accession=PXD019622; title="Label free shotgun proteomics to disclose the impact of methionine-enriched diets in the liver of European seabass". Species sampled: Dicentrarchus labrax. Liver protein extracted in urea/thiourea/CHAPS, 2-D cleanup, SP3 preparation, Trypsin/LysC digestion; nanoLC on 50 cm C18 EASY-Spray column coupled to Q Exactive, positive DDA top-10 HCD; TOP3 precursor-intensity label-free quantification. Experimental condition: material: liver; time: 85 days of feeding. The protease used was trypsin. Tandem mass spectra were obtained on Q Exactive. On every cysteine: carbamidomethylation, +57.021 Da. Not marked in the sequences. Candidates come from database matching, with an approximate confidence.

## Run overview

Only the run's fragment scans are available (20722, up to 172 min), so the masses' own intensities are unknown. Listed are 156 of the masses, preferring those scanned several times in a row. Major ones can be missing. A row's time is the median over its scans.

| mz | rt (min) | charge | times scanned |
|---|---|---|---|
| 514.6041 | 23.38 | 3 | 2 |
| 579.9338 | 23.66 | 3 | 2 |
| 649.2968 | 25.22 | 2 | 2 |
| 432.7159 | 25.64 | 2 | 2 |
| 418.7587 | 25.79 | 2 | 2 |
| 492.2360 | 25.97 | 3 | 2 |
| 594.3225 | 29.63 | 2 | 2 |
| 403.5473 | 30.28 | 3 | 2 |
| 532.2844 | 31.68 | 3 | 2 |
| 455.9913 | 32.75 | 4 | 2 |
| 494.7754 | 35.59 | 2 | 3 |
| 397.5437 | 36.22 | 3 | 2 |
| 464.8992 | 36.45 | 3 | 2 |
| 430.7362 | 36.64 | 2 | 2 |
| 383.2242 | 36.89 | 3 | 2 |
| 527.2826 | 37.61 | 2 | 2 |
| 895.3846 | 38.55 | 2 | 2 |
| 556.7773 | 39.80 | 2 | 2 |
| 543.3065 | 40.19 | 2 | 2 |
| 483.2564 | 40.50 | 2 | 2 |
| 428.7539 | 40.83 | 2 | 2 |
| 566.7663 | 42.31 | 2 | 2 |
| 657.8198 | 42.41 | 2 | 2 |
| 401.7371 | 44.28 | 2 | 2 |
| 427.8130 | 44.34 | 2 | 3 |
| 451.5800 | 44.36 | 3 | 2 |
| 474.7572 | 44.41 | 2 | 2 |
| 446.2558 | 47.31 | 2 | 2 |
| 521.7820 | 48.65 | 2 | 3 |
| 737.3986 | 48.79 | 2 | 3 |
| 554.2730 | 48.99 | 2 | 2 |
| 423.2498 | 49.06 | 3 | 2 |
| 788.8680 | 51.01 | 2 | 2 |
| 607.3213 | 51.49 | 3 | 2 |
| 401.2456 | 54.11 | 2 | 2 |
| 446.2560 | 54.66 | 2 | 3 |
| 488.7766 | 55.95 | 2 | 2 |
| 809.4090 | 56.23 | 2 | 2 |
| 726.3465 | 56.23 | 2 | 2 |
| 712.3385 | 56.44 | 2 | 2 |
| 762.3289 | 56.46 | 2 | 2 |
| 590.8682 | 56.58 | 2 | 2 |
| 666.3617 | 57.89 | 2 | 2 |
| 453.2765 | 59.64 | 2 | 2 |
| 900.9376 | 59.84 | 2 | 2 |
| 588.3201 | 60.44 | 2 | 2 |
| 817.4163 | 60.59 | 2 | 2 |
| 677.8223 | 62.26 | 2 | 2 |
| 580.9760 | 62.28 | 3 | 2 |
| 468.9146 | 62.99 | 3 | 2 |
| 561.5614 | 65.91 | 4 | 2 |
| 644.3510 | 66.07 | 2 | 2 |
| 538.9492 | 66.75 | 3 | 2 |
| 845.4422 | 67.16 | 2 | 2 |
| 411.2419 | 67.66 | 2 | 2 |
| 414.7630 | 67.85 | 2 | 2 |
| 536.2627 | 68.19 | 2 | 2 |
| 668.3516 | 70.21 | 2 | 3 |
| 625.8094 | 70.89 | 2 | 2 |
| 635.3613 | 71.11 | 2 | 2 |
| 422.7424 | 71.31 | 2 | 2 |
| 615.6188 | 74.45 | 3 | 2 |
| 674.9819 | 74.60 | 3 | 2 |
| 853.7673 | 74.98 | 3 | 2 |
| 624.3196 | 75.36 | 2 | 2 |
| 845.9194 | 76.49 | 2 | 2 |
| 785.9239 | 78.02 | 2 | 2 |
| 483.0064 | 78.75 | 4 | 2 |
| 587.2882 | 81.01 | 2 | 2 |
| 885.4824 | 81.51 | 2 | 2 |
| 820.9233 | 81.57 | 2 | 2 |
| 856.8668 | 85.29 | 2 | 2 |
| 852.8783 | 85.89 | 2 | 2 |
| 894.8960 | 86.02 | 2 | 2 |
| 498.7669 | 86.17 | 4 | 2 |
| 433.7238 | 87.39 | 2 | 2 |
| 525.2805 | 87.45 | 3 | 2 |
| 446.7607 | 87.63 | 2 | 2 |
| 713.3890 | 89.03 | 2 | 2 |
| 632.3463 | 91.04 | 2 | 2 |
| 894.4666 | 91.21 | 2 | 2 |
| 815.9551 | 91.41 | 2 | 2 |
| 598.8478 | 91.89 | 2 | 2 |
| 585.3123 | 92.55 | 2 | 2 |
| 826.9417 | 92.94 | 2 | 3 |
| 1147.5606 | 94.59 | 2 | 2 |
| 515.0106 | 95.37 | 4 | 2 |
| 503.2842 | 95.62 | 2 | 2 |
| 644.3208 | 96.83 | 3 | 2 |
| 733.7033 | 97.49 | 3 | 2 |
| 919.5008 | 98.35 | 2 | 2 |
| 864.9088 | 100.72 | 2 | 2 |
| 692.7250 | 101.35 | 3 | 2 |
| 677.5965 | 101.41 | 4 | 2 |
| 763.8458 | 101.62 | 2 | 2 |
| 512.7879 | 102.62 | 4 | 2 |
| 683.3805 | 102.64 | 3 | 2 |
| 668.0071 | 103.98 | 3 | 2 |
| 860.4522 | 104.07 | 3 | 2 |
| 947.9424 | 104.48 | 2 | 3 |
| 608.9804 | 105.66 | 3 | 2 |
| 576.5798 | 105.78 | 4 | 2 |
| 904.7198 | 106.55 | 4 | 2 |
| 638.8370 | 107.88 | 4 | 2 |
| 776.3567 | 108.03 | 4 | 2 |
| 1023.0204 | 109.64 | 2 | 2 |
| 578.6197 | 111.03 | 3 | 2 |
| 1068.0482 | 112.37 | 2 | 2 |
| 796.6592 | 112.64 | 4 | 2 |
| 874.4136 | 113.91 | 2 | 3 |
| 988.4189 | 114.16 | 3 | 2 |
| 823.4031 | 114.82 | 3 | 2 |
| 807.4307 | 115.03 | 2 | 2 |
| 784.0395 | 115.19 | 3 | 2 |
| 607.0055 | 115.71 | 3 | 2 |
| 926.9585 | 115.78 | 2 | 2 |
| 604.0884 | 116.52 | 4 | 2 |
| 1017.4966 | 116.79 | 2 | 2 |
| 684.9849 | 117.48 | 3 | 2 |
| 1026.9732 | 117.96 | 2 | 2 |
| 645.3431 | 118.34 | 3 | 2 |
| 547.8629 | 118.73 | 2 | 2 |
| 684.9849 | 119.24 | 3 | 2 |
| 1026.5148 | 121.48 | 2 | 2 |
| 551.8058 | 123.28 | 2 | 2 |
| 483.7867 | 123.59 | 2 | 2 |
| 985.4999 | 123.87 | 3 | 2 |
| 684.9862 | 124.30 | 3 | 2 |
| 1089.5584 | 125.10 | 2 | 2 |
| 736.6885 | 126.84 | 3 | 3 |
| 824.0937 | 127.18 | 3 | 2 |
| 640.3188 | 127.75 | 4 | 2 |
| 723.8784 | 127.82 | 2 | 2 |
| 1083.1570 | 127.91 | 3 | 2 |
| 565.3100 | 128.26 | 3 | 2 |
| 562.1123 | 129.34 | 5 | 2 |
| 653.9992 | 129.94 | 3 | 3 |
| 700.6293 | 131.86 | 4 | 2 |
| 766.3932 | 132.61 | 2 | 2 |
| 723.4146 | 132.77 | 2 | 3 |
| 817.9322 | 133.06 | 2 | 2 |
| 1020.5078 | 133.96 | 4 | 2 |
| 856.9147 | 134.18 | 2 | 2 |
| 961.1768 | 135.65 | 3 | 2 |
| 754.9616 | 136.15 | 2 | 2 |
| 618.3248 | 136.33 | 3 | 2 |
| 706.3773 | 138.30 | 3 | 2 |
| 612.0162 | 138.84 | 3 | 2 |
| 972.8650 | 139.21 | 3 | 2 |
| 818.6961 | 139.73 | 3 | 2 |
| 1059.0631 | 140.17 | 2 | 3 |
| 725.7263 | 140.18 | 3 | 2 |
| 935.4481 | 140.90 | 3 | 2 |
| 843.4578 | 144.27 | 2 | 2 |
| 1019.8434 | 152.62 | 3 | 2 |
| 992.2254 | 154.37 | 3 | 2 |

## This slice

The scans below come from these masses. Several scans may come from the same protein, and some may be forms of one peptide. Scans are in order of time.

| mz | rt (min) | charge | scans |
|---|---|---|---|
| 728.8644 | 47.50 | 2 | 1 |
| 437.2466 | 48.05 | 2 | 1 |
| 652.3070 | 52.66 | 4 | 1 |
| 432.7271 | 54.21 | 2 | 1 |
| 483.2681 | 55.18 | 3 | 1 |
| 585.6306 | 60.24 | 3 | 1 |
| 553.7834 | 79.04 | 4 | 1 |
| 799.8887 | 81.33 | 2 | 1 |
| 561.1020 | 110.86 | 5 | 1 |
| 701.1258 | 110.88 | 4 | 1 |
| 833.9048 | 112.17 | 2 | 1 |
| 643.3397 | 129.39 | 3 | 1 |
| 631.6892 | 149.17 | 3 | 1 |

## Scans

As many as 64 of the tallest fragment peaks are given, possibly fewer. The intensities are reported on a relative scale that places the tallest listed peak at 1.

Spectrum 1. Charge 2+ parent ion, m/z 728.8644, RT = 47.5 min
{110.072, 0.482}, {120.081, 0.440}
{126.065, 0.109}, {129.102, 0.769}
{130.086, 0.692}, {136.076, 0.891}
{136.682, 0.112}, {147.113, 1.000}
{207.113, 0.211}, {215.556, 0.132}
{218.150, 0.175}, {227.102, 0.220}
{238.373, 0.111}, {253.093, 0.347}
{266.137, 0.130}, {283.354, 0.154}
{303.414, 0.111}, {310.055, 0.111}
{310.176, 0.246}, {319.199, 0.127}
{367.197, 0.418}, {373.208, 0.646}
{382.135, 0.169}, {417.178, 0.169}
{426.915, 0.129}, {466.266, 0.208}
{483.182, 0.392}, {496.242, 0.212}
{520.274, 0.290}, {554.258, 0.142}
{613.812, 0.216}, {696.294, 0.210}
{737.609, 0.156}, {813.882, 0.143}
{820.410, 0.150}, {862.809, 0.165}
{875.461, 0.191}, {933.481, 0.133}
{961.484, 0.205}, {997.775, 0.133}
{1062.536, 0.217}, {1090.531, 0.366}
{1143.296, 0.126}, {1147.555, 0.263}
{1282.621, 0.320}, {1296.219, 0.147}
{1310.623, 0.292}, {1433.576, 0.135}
Proposed peptide: CTGYRPILEGYK, 0.90
Peak labels:
- 129.102: y1-H2O
- 130.086: y1-NH3
- 136.076: Imm-Y
- 147.113: y1
- 310.176: y2
- 367.197: y3
- 496.242: y4
- 961.484: b8
- 1062.536: a9
- 1090.531: b9
- 1147.555: b10
- 1282.621: a11
- 1310.623: b11

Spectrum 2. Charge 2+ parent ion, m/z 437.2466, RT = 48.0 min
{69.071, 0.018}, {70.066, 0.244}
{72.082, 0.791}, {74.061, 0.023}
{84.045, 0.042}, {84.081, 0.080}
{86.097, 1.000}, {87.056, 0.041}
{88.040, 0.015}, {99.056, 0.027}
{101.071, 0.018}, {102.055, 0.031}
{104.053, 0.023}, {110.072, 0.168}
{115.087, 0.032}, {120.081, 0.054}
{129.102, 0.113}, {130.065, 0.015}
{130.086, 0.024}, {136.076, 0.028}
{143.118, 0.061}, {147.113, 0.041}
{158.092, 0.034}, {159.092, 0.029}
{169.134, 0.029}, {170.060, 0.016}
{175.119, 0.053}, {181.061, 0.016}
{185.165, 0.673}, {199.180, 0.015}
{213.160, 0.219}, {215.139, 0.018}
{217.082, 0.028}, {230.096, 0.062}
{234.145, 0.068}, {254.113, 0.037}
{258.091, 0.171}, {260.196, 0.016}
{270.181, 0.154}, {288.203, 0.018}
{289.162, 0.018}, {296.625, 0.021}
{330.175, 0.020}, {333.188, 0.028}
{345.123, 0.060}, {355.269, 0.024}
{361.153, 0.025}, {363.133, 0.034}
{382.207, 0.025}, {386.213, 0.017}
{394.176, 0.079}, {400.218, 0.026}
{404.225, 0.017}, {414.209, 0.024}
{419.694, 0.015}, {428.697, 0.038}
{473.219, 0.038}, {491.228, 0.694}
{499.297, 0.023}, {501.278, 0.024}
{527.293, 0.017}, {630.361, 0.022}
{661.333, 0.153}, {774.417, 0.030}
Proposed peptide: VLGIPCSK, 0.99
Peak labels:
- 70.066: Imm-P
- 72.082: Imm-V
- 84.081: Imm-K-NH3
- 86.097: Imm-L/I
- 129.102: y1-H2O
- 130.086: y1-NH3
- 147.113: y1
- 185.165: a2
- 213.160: b2
- 230.096: int. PC-CO
- 234.145: y2
- 258.091: int. PC
- 270.181: b3
- 345.123: int. PCS
- 394.176: y3
- 473.219: y4-H2O
- 491.228: y4
- 661.333: y6
- 774.417: y7

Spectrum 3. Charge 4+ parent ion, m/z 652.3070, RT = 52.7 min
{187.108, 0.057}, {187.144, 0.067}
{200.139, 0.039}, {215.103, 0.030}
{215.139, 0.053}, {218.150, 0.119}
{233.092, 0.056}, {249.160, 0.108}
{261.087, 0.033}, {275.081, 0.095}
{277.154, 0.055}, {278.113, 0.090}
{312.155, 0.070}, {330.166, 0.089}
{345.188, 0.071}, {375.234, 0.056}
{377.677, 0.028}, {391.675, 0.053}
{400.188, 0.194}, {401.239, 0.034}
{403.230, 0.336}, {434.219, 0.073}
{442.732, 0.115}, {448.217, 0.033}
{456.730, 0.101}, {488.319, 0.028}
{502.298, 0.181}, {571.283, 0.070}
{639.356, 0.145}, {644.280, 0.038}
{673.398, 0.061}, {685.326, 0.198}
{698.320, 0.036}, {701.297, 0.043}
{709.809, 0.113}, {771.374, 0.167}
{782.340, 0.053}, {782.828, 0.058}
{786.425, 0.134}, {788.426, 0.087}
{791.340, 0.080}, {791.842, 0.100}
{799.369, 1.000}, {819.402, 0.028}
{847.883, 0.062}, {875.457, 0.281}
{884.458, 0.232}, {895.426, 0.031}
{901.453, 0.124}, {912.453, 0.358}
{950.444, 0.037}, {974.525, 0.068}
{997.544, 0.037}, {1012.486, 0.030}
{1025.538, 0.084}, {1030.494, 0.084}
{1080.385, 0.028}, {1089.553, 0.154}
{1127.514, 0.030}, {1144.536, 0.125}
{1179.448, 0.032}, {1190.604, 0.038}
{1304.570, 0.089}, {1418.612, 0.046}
Proposed peptide: TSRPENNIIYNCNEDFHVGQAK, 0.99
Peak labels:
- 200.139: y2-H2O
- 218.150: y2
- 249.160: int. IY-CO
- 275.081: int. NC
- 277.154: int. IY
- 278.113: int. YN
- 345.188: b3
- 391.675: b7-NH3^2+
- 400.188: b7^2+
- 403.230: y4
- 448.217: b8-NH3^2+
- 456.730: b8^2+
- 502.298: y5
- 571.283: b5
- 639.356: y6
- 644.280: y11-NH3^2+
- 685.326: b6
- 701.297: y12-NH3^2+
- 709.809: y12^2+
- 771.374: a7
- 782.340: b7-NH3
- 782.828: y13-NH3^2+
- 786.425: y7
- 791.340: y13^2+
- 791.842: y13^2+ iso1
- 799.369: b7
- 847.883: y14^2+
- 884.458: a8
- 895.426: b8-NH3
- 901.453: y8
- 912.453: b8
- 997.544: a9
- 1012.486: y9-H2O
- 1025.538: b9
- 1030.494: y9
- 1127.514: y10-NH3
- 1144.536: y10
- 1304.570: y11
- 1418.612: y12

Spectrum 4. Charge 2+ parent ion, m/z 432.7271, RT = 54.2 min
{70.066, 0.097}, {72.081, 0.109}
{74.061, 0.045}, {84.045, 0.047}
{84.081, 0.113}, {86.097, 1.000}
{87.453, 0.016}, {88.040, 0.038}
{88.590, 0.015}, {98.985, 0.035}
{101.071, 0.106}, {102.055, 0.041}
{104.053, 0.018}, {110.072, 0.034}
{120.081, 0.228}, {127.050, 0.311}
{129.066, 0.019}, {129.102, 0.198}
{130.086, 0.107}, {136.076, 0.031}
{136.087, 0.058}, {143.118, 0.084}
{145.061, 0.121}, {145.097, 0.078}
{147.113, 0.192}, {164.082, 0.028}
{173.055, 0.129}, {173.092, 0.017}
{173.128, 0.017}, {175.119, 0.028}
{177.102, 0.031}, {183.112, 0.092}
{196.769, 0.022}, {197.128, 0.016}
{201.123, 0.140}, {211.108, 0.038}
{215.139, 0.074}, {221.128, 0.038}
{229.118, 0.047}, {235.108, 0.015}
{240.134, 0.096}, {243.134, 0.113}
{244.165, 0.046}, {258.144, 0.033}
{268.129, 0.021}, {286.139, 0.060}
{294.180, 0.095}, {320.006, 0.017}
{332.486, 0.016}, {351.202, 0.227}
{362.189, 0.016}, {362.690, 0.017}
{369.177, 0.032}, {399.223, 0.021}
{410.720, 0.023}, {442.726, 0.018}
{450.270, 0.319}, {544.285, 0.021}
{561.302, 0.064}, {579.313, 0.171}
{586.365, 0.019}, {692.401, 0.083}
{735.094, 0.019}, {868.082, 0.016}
Proposed peptide: GDLEVGFK, 0.99
Peak labels:
- 72.081: Imm-V
- 84.045: Imm-E-H2O
- 84.081: Imm-K-NH3
- 86.097: Imm-L/I
- 88.040: Imm-D
- 102.055: Imm-E
- 120.081: Imm-F
- 129.102: y1-H2O
- 130.086: y1-NH3
- 145.061: a2
- 147.113: y1
- 173.055: b2
- 201.123: int. DL-CO
- 215.139: int. LE-CO
- 229.118: int. DL
- 243.134: int. LE
- 258.144: a3
- 268.129: b3-H2O
- 286.139: b3
- 294.180: y2
- 351.202: y3
- 399.223: int. LEVG
- 450.270: y4
- 561.302: y5-H2O
- 579.313: y5
- 692.401: y6

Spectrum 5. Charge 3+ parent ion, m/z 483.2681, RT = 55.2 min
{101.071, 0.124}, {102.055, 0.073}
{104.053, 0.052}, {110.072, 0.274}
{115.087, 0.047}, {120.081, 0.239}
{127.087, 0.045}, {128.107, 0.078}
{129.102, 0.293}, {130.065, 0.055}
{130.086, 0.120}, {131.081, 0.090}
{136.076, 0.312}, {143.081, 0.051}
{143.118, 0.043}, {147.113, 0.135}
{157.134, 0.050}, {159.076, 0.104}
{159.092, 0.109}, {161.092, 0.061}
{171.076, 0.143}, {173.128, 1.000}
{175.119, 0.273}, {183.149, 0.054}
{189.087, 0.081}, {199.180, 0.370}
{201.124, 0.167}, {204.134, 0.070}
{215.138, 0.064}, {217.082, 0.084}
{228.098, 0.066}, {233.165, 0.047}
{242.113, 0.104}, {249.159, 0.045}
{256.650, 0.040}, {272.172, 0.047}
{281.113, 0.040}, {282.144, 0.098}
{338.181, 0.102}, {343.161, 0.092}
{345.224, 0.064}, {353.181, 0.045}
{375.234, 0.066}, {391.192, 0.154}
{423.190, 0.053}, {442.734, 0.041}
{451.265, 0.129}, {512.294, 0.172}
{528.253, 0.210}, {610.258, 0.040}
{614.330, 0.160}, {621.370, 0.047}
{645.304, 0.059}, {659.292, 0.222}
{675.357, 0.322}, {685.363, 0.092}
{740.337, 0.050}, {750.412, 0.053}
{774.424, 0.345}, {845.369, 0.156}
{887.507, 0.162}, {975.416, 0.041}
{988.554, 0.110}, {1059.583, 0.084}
Proposed peptide: TVTSATIVYHLSR, 0.99
Peak labels:
- 110.072: Imm-H
- 131.081: int. SA-CO
- 136.076: Imm-Y
- 159.076: int. SA
- 161.092: int. TS-CO
- 171.076: int. TS-H2O
- 173.128: a2
- 175.119: y1
- 189.087: int. TS
- 201.124: b2
- 215.138: int. TI
- 256.650: y4^2+
- 338.181: y5^2+
- 375.234: y3
- 512.294: y4
- 675.357: y5
- 774.424: y6
- 887.507: y7
- 988.554: y8
- 1059.583: y9

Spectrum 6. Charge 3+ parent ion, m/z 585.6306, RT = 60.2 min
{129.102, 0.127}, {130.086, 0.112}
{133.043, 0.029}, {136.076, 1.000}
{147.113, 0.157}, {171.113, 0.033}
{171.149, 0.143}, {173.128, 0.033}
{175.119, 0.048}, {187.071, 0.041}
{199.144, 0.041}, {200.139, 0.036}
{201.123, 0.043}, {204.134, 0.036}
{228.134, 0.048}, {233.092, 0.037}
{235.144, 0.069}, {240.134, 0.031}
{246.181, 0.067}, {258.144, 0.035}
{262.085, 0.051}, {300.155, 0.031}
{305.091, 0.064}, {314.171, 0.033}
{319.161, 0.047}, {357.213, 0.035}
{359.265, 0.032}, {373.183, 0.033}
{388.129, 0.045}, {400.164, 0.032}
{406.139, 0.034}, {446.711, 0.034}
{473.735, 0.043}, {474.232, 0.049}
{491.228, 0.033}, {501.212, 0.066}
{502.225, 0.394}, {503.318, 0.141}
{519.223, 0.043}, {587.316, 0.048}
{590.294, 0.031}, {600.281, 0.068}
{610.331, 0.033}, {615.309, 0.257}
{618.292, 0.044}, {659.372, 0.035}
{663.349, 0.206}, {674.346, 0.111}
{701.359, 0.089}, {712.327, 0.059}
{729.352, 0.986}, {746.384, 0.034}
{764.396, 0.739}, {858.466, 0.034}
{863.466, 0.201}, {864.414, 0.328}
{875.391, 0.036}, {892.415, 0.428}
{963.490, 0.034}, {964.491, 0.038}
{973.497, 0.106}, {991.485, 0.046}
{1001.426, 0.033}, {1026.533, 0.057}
Proposed peptide: RESELNYVTCGSLVK, 0.99
Peak labels:
- 129.102: y1-H2O
- 130.086: y1-NH3
- 133.043: Imm-C(cam)
- 136.076: Imm-Y
- 147.113: y1
- 173.128: int. VT-CO
- 200.139: int. LN-CO
- 201.123: int. VT
- 228.134: int. LN
- 240.134: int. GSL-H2O
- 246.181: y2
- 258.144: int. GSL
- 262.085: int. TC
- 305.091: int. CGS
- 357.213: int. GSLV
- 359.265: y3
- 373.183: b3
- 406.139: int. TCGS
- 446.711: b7^2+
- 474.232: a4
- 502.225: b4
- 503.318: y5
- 587.316: a5
- 615.309: b5
- 663.349: y6
- 701.359: a6
- 712.327: b6-NH3
- 729.352: b6
- 746.384: y7-H2O
- 764.396: y7
- 863.466: y8
- 875.391: b7-NH3
- 892.415: b7
- 963.490: a8
- 964.491: a8 iso1
- 991.485: b8
- 1026.533: y9

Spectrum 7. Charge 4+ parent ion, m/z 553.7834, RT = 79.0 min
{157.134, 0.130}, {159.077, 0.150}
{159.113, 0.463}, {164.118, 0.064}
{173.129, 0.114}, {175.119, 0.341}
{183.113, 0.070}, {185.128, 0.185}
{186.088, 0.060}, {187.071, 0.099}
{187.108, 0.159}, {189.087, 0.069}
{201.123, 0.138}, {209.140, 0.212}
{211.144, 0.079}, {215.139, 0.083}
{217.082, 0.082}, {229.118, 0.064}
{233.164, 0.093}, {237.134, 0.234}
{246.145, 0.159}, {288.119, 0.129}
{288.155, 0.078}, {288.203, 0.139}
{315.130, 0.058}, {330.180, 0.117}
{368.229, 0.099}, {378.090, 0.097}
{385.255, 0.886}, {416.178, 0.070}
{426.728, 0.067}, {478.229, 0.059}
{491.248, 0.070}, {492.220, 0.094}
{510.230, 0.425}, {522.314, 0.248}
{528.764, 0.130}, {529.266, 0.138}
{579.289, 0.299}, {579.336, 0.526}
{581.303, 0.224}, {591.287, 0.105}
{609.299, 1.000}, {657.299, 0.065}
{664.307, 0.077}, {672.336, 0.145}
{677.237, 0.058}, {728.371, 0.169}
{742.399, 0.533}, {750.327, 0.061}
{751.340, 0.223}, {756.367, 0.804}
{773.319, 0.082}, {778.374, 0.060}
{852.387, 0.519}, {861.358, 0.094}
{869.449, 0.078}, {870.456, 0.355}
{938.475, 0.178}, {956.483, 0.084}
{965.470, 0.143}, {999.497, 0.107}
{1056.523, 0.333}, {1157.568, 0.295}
Proposed peptide: HVGTDVFLSVTGEQYGHPIR, 0.99
Peak labels:
- 159.077: int. GT
- 159.113: int. SV-CO
- 173.129: int. LS-CO
- 175.119: y1
- 183.113: int. LS-H2O
- 187.071: int. GE
- 187.108: int. SV
- 189.087: int. TD-CO
- 201.123: int. LS
- 209.140: a2
- 211.144: int. PI
- 217.082: int. TD
- 237.134: b2
- 288.119: int. TGE
- 288.155: int. SVT
- 288.203: y2
- 315.130: int. GEQ
- 368.229: y3-NH3
- 385.255: y3
- 416.178: int. TGEQ
- 491.248: y8-H2O^2+
- 492.220: b5-H2O
- 510.230: b5
- 522.314: y4
- 528.764: y9^2+
- 529.266: y9^2+ iso1
- 579.289: y10^2+
- 579.336: y5
- 581.303: a6
- 591.287: b6-H2O
- 609.299: b6
- 672.336: y12^2+
- 728.371: a7
- 742.399: y6
- 756.367: b7
- 869.449: b8
- 870.456: y7
- 938.475: b9-H2O
- 956.483: b9
- 999.497: y8
- 1056.523: y9
- 1157.568: y10

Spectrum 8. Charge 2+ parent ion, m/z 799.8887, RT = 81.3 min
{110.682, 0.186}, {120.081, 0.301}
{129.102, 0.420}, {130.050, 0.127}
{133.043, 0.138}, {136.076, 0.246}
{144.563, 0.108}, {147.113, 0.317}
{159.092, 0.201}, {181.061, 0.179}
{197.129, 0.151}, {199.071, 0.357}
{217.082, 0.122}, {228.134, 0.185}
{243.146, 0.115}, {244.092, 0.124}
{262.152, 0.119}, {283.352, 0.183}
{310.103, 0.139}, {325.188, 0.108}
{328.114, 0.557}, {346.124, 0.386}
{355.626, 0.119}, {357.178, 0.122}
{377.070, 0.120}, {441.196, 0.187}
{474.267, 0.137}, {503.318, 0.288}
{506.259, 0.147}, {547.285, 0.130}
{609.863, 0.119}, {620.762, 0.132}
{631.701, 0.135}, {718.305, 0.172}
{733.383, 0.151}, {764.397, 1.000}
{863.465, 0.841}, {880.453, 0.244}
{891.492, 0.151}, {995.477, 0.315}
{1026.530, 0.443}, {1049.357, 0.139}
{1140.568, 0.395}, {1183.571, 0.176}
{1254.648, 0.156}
Compared with scan 6, this peptide measures about 156.11 Da lighter. Shared peaks include that scan's y1, y5, y7, y8 and y9. Moved by the same mass: scan 6's b3 to 217.082 (b2 here), b4 to 346.124 (b3 here).
Proposed peptide: ESELNYVTCGSLVK, 0.99
Peak labels:
- 129.102: y1-H2O
- 133.043: Imm-C(cam)
- 136.076: Imm-Y
- 147.113: y1
- 199.071: b2-H2O
- 217.082: b2
- 228.134: int. LN
- 328.114: b3-H2O
- 346.124: b3
- 357.178: int. ELN
- 441.196: b4-H2O
- 503.318: y5
- 718.305: b6-H2O
- 764.397: y7
- 863.465: y8
- 1026.530: y9
- 1140.568: y10

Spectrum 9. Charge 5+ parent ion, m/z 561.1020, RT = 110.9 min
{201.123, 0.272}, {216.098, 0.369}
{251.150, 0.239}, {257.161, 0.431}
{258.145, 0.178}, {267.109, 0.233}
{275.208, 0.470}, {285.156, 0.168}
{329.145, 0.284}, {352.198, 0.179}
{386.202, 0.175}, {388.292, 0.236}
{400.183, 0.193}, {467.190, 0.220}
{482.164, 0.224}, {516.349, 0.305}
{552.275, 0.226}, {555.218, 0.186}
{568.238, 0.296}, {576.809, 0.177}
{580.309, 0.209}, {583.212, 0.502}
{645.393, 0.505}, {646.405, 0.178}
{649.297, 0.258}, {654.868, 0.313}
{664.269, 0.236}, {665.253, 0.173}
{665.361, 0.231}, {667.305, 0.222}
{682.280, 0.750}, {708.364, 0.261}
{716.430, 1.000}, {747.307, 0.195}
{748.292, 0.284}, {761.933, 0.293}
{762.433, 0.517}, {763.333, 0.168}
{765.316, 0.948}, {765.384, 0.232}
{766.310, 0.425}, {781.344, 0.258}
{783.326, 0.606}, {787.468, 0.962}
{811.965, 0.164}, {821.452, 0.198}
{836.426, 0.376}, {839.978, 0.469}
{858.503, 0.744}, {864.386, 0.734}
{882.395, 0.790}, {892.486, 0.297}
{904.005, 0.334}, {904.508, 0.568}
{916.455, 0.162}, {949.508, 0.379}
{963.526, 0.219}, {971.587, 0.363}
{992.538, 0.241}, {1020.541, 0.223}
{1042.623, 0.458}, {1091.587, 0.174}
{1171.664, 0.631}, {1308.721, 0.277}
Proposed peptide: TNDDHVTVIGAGVTLHEALAAAEQLKK, 0.99
Peak labels:
- 201.123: int. VT
- 216.098: b2
- 251.150: int. LH
- 258.145: int. GVT
- 267.109: int. HE
- 275.208: y2
- 285.156: int. GAGV
- 329.145: int. AEQ
- 352.198: int. TLH
- 388.292: y3
- 400.183: int. AAEQ
- 467.190: int. DDHV
- 482.164: int. NDDH
- 516.349: y4
- 555.218: a5
- 583.212: b5
- 645.393: y5
- 654.868: y12^2+
- 664.269: b6-H2O
- 665.253: b6-NH3
- 682.280: b6
- 716.430: y6
- 761.933: y14^2+
- 762.433: y14^2+ iso1
- 765.316: b7-H2O
- 783.326: b7
- 787.468: y7
- 839.978: y16^2+
- 858.503: y8
- 864.386: b8-H2O
- 882.395: b8
- 904.005: y18^2+
- 904.508: y18^2+ iso1
- 971.587: y9
- 1042.623: y10
- 1171.664: y11
- 1308.721: y12

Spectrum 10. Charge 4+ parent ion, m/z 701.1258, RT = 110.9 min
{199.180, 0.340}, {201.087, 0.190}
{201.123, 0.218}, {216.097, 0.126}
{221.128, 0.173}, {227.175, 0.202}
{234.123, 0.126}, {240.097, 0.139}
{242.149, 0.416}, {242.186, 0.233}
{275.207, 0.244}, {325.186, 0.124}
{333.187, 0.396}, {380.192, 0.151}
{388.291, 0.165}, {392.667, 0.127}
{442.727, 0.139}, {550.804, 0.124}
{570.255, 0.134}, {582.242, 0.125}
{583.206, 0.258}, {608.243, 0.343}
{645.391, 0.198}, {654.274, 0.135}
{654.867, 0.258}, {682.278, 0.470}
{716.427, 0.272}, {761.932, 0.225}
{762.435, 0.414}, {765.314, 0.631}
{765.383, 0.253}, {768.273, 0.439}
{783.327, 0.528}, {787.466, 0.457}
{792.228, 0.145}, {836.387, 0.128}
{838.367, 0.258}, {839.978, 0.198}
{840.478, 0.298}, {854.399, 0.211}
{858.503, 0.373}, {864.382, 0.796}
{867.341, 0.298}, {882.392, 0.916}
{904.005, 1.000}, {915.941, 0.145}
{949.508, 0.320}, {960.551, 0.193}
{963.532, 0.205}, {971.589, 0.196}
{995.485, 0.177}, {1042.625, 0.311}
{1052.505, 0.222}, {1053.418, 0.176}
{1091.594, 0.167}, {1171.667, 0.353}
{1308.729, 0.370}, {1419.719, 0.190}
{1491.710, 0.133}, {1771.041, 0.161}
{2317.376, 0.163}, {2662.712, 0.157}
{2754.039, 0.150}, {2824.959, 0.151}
Same neutral mass as scan 9, in a different charge state and at about the same time. Recurring here: that scan's y9, y10, y11, y12, y12^2+, y14^2+, y16^2+ and y18^2+.
Proposed peptide: TNDDHVTVIGAGVTLHEALAAAEQLKK, 0.99
Peak labels:
- 201.087: int. EA
- 201.123: int. VT
- 216.097: b2
- 242.149: int. QL
- 242.186: int. LK
- 275.207: y2
- 380.192: int. LHE
- 388.291: y3
- 583.206: b5
- 645.391: y5
- 654.867: y12^2+
- 682.278: b6
- 716.427: y6
- 761.932: y14^2+
- 762.435: y14^2+ iso1
- 765.314: b7-H2O
- 783.327: b7
- 787.466: y7
- 839.978: y16^2+
- 840.478: y16^2+ iso1
- 854.399: a8
- 858.503: y8
- 864.382: b8-H2O
- 882.392: b8
- 904.005: y18^2+
- 960.551: y19^2+
- 971.589: y9
- 995.485: b9
- 1042.625: y10
- 1052.505: b10
- 1171.667: y11
- 1308.729: y12

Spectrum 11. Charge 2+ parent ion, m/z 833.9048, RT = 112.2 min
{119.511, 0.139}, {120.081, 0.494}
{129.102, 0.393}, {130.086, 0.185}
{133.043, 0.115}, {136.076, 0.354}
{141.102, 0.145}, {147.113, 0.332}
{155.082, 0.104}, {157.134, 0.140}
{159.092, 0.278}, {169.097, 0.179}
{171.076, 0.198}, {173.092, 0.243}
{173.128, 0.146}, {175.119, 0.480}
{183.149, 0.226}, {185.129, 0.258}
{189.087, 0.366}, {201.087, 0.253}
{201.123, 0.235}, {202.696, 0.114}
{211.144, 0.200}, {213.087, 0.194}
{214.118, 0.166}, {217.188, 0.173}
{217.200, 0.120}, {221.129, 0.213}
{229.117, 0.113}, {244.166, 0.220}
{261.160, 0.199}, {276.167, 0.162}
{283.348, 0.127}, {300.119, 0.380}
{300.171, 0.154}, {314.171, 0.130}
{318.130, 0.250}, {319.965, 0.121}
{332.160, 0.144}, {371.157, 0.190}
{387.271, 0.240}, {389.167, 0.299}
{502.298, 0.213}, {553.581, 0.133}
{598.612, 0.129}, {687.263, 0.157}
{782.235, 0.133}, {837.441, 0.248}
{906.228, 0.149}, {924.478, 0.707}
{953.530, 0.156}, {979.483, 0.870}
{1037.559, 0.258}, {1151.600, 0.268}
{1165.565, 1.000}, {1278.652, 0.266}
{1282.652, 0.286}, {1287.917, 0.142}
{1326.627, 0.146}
Proposed peptide: TSEALWFNSEDIVR, 0.99
Peak labels:
- 120.081: Imm-F
- 159.092: Imm-W
- 171.076: b2-H2O
- 175.119: y1
- 189.087: b2
- 300.119: b3-H2O
- 314.171: int. EAL
- 318.130: b3
- 371.157: b4-H2O
- 387.271: y3
- 389.167: b4
- 502.298: y4
- 979.483: y8
- 1165.565: y9
- 1278.652: y10

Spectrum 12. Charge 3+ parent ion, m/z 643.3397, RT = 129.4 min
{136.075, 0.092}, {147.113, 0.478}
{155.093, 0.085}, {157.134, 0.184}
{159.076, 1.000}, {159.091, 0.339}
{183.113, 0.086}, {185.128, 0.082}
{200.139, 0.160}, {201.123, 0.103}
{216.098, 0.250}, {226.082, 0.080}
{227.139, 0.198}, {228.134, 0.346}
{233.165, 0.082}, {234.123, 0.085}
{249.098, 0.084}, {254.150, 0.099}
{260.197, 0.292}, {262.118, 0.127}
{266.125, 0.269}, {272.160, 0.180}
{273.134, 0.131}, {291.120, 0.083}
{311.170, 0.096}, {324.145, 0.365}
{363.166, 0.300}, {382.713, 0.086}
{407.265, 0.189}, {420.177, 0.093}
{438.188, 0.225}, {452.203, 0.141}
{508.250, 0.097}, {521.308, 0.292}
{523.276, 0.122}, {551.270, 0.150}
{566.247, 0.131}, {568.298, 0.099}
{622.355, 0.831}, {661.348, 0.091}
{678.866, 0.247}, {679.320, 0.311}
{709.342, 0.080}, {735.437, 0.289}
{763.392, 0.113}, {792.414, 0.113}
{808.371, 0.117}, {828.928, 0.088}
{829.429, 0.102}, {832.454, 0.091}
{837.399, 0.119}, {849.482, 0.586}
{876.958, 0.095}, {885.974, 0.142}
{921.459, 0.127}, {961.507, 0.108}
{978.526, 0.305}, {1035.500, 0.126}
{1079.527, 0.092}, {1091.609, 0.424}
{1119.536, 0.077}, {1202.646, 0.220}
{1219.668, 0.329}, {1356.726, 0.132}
Proposed peptide: SALNWHQLENLTNFIK, 0.99
Peak labels:
- 147.113: y1
- 157.134: int. AL-CO
- 159.076: b2
- 159.091: Imm-W
- 185.128: int. AL
- 200.139: int. LN-CO
- 216.098: int. TN
- 228.134: int. LN
- 234.123: int. NF-CO
- 254.150: b3-H2O
- 260.197: y2
- 262.118: int. NF
- 266.125: int. HQ
- 272.160: b3
- 324.145: int. WH
- 363.166: int. TNF
- 407.265: y3
- 438.188: int. NWH
- 452.203: int. WHQ
- 508.250: int. HQLE
- 521.308: y4
- 551.270: int. LNWH
- 566.247: int. NWHQ
- 622.355: y5
- 678.866: y11^2+
- 709.342: b6
- 735.437: y6
- 763.392: y12-NH3^2+
- 828.928: y13^2+
- 829.429: y13^2+ iso1
- 832.454: y7-NH3
- 837.399: b7
- 849.482: y7
- 876.958: y14-NH3^2+
- 961.507: y8-NH3
- 978.526: y8
- 1079.527: b9
- 1091.609: y9
- 1202.646: y10-NH3
- 1219.668: y10
- 1356.726: y11

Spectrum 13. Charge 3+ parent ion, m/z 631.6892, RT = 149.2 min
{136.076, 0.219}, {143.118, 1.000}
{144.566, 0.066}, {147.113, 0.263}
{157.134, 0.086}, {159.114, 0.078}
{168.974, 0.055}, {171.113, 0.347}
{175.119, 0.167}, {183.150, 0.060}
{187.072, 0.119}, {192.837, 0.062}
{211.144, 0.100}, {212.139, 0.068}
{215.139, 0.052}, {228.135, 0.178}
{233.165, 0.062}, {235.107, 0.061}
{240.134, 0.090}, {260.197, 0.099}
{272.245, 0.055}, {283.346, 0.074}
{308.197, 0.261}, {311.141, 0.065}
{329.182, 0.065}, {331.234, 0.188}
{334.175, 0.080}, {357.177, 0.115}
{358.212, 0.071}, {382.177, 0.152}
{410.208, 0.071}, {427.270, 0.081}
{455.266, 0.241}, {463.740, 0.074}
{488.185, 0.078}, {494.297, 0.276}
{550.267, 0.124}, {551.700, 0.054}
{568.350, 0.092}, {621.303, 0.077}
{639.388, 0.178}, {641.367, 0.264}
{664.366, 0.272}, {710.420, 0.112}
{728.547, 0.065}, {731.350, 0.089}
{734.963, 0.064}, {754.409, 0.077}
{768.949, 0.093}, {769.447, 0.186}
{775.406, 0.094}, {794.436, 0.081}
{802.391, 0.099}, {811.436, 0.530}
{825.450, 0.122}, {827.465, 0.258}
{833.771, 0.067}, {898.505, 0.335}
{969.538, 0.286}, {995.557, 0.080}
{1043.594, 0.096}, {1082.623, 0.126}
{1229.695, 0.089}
Proposed peptide: AVGEPPLFLAASVFYAIK, 0.99
Peak labels:
- 136.076: Imm-Y
- 143.118: a2
- 147.113: y1
- 171.113: b2
- 183.150: int. PL-CO
- 187.072: int. GE
- 211.144: int. PL
- 228.135: b3
- 235.107: int. YA
- 260.197: y2
- 308.197: int. PPL
- 311.141: int. FY
- 329.182: a4
- 331.234: y3
- 334.175: int. SVF
- 357.177: b4
- 358.212: int. PLF
- 382.177: int. FYA
- 410.208: int. VFY
- 455.266: int. PPLF
- 494.297: y4
- 568.350: int. PPLFL
- 639.388: int. PPLFLA
- 641.367: y5
- 664.366: b7
- 768.949: y14^2+
- 811.436: b8
- 827.465: y7
- 898.505: y8
- 969.538: y9
- 995.557: b10
- 1082.623: y10
- 1229.695: y11

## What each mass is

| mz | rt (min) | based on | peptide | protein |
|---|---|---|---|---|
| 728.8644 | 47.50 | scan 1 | CTGYRPILEGYK | Xanthine dehydrogenase/oxidase (A0A8C4EW54) |
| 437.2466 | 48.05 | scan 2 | VLGIPCSK | Xanthine dehydrogenase/oxidase (A0A8C4EW54) |
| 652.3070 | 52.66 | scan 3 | TSRPENNIIYNCNEDFHVGQAK | Transketolase (A0A8C4HAT5) |
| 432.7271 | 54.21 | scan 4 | GDLEVGFK | Xanthine dehydrogenase/oxidase (A0A8C4EW54) |
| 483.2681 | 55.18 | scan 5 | TVTSATIVYHLSR | ATP-dependent helicase RENT1 (A0A8C4NTP6) |
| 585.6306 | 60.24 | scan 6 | RESELNYVTCGSLVK | sdf2l1 |
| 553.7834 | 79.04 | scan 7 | HVGTDVFLSVTGEQYGHPIR | sdf2l1 |
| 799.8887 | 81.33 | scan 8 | ESELNYVTCGSLVK | sdf2l1 |
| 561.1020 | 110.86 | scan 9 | TNDDHVTVIGAGVTLHEALAAAEQLKK | Transketolase (A0A8C4HAT5) |
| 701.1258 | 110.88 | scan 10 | TNDDHVTVIGAGVTLHEALAAAEQLKK | Transketolase (A0A8C4HAT5) |
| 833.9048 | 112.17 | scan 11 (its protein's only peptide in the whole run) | TSEALWFNSEDIVR | mrpl1 (rests on one peptide) |
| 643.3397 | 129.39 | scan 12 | SALNWHQLENLTNFIK | Calponin (A0A8C4F1G1) |
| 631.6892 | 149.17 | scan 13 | AVGEPPLFLAASVFYAIK | Xanthine dehydrogenase/oxidase (A0A8C4EW54) |

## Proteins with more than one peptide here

- Scans 1, 2, 4 and 13: 4 peptides of Xanthine dehydrogenase/oxidase (A0A8C4EW54). These scans cover residues 127-138, 701-708, 1037-1044 and 1242-1259 of its 1313 residues.
- Scans 3, 9 and 10: 2 peptides of Transketolase (A0A8C4HAT5). These scans cover residues 486-507 and 512-538 of its 639 residues.
- Scans 6, 7 and 8: 3 peptides of MIR domain-containing protein (sdf2l1, A0A8C4IP12). These scans cover residues 26-40 and 161-180 of its 217 residues.